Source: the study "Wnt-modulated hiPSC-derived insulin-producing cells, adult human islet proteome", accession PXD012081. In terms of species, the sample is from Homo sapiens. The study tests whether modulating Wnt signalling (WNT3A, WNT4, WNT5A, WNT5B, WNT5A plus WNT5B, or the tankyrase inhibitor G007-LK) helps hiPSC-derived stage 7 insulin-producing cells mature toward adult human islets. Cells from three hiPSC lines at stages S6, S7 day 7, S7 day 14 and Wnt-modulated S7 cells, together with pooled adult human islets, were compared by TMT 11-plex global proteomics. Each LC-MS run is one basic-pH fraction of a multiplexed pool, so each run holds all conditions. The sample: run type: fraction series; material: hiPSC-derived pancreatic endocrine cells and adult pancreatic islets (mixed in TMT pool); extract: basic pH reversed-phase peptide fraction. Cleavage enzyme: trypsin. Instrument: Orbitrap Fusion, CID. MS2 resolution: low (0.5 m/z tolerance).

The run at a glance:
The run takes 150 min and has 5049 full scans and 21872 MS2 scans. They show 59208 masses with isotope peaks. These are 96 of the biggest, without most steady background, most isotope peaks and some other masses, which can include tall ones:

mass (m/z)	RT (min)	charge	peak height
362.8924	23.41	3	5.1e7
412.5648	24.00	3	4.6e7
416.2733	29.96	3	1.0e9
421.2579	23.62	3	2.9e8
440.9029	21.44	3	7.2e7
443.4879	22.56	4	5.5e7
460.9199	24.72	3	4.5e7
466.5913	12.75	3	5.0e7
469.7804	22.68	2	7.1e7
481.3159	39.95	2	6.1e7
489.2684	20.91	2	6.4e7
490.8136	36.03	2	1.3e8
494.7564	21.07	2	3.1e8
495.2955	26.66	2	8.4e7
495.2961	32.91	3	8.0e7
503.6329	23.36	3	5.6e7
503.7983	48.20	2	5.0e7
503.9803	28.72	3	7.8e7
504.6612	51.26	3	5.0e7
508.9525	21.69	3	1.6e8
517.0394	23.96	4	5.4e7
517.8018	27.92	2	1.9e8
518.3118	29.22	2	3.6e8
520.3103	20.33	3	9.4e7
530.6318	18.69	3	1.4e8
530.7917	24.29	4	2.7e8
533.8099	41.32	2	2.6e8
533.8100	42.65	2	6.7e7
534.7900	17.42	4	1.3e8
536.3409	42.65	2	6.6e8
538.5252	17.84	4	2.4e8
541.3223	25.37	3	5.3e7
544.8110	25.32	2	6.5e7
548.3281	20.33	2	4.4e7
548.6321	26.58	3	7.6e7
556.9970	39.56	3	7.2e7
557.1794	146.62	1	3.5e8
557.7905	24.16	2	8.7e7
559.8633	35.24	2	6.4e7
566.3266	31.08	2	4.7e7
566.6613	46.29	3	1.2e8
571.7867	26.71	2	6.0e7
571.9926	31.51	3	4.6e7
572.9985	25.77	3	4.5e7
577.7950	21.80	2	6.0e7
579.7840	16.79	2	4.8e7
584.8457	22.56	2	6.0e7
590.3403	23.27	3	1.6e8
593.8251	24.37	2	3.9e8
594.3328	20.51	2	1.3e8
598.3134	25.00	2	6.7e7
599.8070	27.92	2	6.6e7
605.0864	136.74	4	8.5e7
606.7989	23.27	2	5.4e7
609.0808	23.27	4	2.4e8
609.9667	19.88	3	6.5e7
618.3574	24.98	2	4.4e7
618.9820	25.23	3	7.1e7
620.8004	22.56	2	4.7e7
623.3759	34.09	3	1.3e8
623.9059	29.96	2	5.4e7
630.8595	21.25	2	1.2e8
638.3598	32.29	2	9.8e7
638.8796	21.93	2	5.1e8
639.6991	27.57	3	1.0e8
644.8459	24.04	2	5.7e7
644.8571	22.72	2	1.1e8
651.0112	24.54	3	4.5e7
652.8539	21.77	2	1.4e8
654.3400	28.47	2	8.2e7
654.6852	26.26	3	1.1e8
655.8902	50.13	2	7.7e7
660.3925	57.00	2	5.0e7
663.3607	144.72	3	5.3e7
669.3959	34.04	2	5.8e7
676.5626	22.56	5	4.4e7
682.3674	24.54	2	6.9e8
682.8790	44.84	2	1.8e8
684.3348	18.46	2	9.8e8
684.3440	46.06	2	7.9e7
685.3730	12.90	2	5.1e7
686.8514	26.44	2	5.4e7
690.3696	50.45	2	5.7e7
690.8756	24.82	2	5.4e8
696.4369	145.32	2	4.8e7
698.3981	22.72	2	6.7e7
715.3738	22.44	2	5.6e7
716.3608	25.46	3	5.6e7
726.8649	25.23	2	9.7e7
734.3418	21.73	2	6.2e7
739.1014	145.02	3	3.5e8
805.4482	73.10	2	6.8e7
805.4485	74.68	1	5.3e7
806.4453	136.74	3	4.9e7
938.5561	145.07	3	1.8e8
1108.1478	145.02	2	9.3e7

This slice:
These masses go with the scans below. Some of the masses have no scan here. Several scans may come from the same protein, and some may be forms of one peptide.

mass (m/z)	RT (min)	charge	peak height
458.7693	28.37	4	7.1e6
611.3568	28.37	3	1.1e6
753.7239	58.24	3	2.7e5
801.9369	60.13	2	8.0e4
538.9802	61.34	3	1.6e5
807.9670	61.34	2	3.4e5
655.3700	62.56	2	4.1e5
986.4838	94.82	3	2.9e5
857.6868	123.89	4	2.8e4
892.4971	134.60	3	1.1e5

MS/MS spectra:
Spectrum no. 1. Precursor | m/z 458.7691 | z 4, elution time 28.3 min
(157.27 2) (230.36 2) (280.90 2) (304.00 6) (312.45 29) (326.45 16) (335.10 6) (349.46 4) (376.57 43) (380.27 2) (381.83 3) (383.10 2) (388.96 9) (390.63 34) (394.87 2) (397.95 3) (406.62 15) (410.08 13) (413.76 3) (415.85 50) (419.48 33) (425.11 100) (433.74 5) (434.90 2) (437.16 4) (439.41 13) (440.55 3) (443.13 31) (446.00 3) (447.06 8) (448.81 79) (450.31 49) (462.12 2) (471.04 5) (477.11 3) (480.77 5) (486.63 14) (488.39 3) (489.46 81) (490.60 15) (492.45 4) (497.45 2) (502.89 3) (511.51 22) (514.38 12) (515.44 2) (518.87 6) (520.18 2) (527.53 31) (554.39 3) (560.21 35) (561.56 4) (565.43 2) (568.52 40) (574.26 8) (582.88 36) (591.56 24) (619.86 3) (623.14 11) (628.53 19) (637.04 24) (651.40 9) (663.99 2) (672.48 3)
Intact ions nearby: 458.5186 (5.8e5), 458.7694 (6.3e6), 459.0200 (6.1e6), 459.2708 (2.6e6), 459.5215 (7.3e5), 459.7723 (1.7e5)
Interpretation: [+229.1629]-LNGHQLENHALK[+229.1629]
Estimated probability: 99%
From: Insulin-like growth factor 2 mRNA-binding protein 1 (IGF2BP1, Q9NZI8)
Interpreted peaks:
| m/z | ion |
|---|---|
| 326.45 | b4 2+ |
| 376.57 | y1 |
| 390.63 | b5 2+ |
| 406.62 | y5 2+ |
| 425.11 | b9 3+ |
| 439.41 | b2-H2O |
| 440.55 | b2-H2O M+1 |
| 447.06 | b6 2+ |
| 448.81 | b10 3+ |
| 471.04 | y6 2+ |
| 489.46 | y2 |
| 490.60 | y2 M+1 |
| 511.51 | b7 2+ |
| 514.38 | b3 |
| 515.44 | b3 M+1 |
| 527.53 | y7 2+ |
| 568.52 | b8 2+ |
| 591.56 | y8 2+ |
| 637.04 | b9 2+ |
| 651.40 | b4 |
| 672.48 | b10 2+ |

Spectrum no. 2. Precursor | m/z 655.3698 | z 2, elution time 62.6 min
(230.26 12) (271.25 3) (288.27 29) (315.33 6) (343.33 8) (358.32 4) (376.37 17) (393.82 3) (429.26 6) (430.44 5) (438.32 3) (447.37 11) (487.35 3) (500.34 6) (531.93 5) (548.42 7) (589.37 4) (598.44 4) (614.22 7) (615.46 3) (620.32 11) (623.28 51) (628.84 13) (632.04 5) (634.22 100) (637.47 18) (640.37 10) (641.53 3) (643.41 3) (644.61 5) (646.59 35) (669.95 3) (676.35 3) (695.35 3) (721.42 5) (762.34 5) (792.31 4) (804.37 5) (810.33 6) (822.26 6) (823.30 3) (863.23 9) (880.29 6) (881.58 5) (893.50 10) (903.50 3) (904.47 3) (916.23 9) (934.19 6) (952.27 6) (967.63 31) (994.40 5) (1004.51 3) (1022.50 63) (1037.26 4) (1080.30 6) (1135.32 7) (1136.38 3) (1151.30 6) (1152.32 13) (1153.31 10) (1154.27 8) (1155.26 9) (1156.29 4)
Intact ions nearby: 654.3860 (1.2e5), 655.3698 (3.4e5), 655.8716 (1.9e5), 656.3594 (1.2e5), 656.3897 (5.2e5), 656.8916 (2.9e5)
Interpretation: [+229.1629]-ISGFSTAEIR
Estimated probability: 99%
From: Intraflagellar transport protein 81 homolog (IFT81, Q8WYA0)
Interpreted peaks:
| m/z | ion |
|---|---|
| 271.25 | y2-NH3 |
| 288.27 | y2 |
| 315.33 | a1 |
| 343.33 | b1 |
| 487.35 | b3 |
| 589.37 | y5 |
| 634.22 | b4 |
| 646.59 | prec-H2O 2+ |
| 676.35 | y6 |
| 721.42 | b5 |
| 804.37 | b6-H2O |
| 893.50 | b7 |
| 967.63 | y9 |
| 1004.51 | b8-H2O |
| 1022.50 | b8 |

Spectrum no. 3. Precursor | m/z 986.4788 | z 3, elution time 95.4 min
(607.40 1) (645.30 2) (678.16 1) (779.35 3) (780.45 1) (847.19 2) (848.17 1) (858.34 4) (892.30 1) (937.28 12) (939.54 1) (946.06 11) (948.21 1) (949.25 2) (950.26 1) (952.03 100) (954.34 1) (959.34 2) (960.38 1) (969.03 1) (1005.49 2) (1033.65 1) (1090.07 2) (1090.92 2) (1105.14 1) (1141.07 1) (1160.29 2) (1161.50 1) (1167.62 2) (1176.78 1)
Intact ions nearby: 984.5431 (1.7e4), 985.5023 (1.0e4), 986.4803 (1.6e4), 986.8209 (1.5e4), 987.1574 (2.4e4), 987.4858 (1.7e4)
Interpretation: [+229.1629]-HC[+57.0215]QYTWDTQMNSNLGITAAC[+57.0215]K[+229.1629]
Estimated probability: 90%
From: Tyrosyl-DNA phosphodiesterase 2 (TDP2, O95551)
Interpreted peaks:
| m/z | ion |
|---|---|
| 779.35 | y5 |
| 780.45 | y5 M+1 |
| 949.25 | y7 |
| 950.26 | y7 M+1 |

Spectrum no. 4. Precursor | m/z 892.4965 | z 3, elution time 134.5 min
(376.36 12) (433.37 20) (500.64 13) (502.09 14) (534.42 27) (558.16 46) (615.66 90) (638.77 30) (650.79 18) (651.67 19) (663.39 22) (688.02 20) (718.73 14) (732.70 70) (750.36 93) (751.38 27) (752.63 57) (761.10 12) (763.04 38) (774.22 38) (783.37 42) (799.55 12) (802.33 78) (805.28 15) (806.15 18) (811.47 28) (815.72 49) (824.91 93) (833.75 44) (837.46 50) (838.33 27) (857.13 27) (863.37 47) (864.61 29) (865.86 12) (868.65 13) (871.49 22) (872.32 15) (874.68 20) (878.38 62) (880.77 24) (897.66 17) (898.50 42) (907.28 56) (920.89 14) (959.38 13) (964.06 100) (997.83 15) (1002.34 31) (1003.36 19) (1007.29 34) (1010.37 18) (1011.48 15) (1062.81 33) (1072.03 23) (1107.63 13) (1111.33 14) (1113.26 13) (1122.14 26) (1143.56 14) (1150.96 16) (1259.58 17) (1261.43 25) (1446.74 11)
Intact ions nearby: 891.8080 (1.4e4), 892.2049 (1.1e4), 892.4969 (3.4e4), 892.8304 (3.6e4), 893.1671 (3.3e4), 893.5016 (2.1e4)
Interpretation: [+229.1629]-VLK[+229.1629]AEDDAYTTFISETGK[+229.1629]
Estimated probability: 99%
From: Nucleus accumbens-associated protein 1 (NACC1, Q96RE7)
Interpreted peaks:
| m/z | ion |
|---|---|
| 376.36 | y1 |
| 433.37 | y2 |
| 500.64 | b5 2+ |
| 534.42 | y3 |
| 558.16 | b6 2+ |
| 615.66 | b7 2+ |
| 650.79 | b8 2+ |
| 663.39 | y4 |
| 732.70 | b9 2+ |
| 750.36 | y5 |
| 751.38 | y5 M+1 |
| 783.37 | b10 2+ or y17 3+ |
| 799.55 | b3 |
| 833.75 | b11 2+ |
| 863.37 | y6 |
| 907.28 | b12 2+ |
| 1007.29 | b14 2+ |
| 1010.37 | y7 |
| 1072.03 | b15 2+ |
| 1113.26 | b16-H2O 2+ |
| 1122.14 | b16 2+ |
| 1150.96 | b17 2+ |
| 1446.74 | y11 |

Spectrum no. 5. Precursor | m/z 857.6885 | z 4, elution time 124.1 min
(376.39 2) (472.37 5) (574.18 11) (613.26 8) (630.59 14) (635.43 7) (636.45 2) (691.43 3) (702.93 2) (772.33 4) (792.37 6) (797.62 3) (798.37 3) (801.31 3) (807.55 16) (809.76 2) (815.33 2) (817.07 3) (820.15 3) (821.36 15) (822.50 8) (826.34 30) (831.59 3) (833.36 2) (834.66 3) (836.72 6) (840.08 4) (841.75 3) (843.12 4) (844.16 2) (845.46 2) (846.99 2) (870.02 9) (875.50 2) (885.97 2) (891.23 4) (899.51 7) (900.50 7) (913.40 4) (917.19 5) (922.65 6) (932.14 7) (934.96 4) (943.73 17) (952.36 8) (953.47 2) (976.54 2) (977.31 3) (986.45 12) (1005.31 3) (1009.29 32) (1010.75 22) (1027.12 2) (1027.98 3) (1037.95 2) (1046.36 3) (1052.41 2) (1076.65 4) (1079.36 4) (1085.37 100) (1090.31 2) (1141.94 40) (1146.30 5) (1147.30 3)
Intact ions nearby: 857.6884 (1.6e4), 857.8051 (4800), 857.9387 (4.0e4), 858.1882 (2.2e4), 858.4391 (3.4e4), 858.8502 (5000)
Interpretation: [+229.1629]-SGSTESLNPRPQTTISPADLHGMWYPTVR
Estimated probability: 99%
From: Conserved oligomeric Golgi complex subunit 3 (COG3, Q96JB2)
Interpreted peaks:
| m/z | ion |
|---|---|
| 472.37 | y4 |
| 574.18 | y9 2+ |
| 630.59 | y10 2+ |
| 635.43 | y5 |
| 636.45 | y5 M+1 |
| 815.33 | y14 2+ |
| 821.36 | y6 |
| 822.50 | y6 M+1 |
| 826.34 | b22 3+ |
| 870.02 | b23 3+ |
| 922.65 | y16 2+ |
| 943.73 | b16 2+ |
| 952.36 | y7 |
| 953.47 | y7 M+1 |
| 986.45 | b25 3+ |
| 1005.31 | b8 |
| 1009.29 | y8 |
| 1141.94 | b20 2+ |

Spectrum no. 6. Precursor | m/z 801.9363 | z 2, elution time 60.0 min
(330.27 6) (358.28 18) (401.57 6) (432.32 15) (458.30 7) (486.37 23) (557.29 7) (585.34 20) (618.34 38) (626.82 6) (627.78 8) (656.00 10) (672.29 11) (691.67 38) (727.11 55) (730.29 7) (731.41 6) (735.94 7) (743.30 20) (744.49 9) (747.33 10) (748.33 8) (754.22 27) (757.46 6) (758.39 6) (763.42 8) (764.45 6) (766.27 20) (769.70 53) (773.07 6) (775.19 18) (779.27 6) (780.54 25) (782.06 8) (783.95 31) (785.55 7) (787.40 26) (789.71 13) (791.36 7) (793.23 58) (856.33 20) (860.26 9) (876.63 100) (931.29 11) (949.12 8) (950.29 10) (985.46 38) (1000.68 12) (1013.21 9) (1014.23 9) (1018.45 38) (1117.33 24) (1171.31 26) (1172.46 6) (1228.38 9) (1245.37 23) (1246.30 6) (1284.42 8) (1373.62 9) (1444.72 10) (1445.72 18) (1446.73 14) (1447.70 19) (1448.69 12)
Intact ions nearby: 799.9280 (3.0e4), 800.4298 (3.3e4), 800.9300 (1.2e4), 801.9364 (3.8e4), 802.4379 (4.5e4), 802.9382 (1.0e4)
Interpretation: [+229.1629]-QQVSALEGELSGR
Estimated probability: 99%
From: KN motif and ankyrin repeat domain-containing protein 4 (KANK4, Q5T7N3)
Interpreted peaks:
| m/z | ion |
|---|---|
| 330.27 | a1 |
| 358.28 | b1 |
| 432.32 | y4 |
| 458.30 | a2 |
| 486.37 | b2 |
| 557.29 | a3 |
| 585.34 | b3 |
| 618.34 | y6 |
| 672.29 | b4 |
| 730.29 | y7-NH3 |
| 743.30 | b5 |
| 744.49 | b5 M+1 |
| 747.33 | y7 |
| 793.23 | prec-H2O 2+ |
| 856.33 | b6 |
| 860.26 | y8 |
| 931.29 | y9 |
| 985.46 | b7 |
| 1018.45 | y10 |
| 1117.33 | y11 |
| 1171.31 | b9 |
| 1172.46 | b9 M+1 |
| 1245.37 | y12 |
| 1246.30 | y12 M+1 |
| 1284.42 | b10 |

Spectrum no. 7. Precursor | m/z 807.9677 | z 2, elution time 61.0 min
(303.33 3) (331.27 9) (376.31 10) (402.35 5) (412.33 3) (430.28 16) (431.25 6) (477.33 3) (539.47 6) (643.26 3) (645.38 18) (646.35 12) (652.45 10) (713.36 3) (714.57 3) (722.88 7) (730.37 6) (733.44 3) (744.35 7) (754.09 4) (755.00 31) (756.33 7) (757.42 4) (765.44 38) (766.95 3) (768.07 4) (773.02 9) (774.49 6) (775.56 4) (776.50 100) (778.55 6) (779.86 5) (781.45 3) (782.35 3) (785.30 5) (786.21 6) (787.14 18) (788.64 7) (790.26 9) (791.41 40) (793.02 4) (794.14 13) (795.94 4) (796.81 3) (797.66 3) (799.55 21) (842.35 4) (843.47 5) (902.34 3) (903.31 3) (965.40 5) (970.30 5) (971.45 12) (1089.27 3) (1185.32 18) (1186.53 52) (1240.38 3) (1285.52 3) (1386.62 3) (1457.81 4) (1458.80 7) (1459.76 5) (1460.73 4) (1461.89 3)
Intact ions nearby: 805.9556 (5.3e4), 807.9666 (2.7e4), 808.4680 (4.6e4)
Interpretation: [+229.1629]-TVPWEQPATK[+229.1629]
Estimated probability: 99%
From: Protein tweety homolog 3 (TTYH3, Q9C0H2)
Interpreted peaks:
| m/z | ion |
|---|---|
| 303.33 | a1 |
| 331.27 | b1 |
| 376.31 | y1 |
| 402.35 | a2 |
| 412.33 | b2-H2O |
| 430.28 | b2 |
| 431.25 | b2 M+1 |
| 477.33 | y2 |
| 645.38 | y4 |
| 713.36 | b4 |
| 756.33 | y5-NH3 |
| 757.42 | y5-NH3 M+1 |
| 842.35 | b5 |
| 970.30 | b6 |

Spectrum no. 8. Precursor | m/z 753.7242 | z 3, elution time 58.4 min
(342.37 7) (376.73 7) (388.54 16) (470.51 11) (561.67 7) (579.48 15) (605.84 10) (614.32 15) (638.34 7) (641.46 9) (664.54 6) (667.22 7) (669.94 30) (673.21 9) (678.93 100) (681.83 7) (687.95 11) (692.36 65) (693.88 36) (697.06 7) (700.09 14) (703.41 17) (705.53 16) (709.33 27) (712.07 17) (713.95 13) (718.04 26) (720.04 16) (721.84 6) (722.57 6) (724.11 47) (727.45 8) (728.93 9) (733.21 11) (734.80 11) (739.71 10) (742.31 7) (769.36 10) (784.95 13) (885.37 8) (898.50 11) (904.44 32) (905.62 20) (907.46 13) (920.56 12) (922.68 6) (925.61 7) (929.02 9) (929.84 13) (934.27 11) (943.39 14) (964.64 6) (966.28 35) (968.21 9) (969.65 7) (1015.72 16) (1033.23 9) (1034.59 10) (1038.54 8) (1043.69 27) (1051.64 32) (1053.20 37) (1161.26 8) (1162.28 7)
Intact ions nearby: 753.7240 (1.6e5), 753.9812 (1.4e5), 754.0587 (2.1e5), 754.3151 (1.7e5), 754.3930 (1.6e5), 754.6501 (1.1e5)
Interpretation: [+229.1629]-VSYIPDEQIAQGPEN[+0.9840]GRR
Estimated probability: 40%
From: Insulin-like growth factor 2 mRNA-binding protein 1 (IGF2BP1, Q9NZI8), if the peptide is right
Interpreted peaks:
| m/z | ion |
|---|---|
| 579.48 | b3 |
| 692.36 | b4 |
| 769.36 | y7-NH3 |
| 904.44 | b6 |
| 905.62 | b6 M+1 |
| 922.68 | y16 2+ |
| 966.28 | y17 2+ |

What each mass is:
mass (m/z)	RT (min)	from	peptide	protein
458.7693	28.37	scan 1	[+229.1629]-LNGHQLENHALK[+229.1629]	IGF2BP1
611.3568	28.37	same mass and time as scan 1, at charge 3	[+229.1629]-LNGHQLENHALK[+229.1629]	IGF2BP1
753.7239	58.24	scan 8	[+229.1629]-VSYIPDEQIAQGPEN[+0.9840]GRR (only a guess)	IGF2BP1, if the peptide is right
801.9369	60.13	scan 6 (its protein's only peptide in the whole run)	[+229.1629]-QQVSALEGELSGR	KANK4 (rests on one peptide)
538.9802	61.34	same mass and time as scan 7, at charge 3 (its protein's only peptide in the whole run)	[+229.1629]-TVPWEQPATK[+229.1629]	TTYH3 (rests on one peptide)
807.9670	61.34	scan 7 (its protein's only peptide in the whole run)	[+229.1629]-TVPWEQPATK[+229.1629]	TTYH3 (rests on one peptide)
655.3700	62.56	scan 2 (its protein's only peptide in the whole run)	[+229.1629]-ISGFSTAEIR	IFT81 (rests on one peptide)
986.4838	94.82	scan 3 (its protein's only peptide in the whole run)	[+229.1629]-HC[+57.0215]QYTWDTQMNSNLGITAAC[+57.0215]K[+229.1629]	TDP2 (rests on one peptide)
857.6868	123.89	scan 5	[+229.1629]-SGSTESLNPRPQTTISPADLHGMWYPTVR	COG3
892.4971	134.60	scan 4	[+229.1629]-VLK[+229.1629]AEDDAYTTFISETGK[+229.1629]	NACC1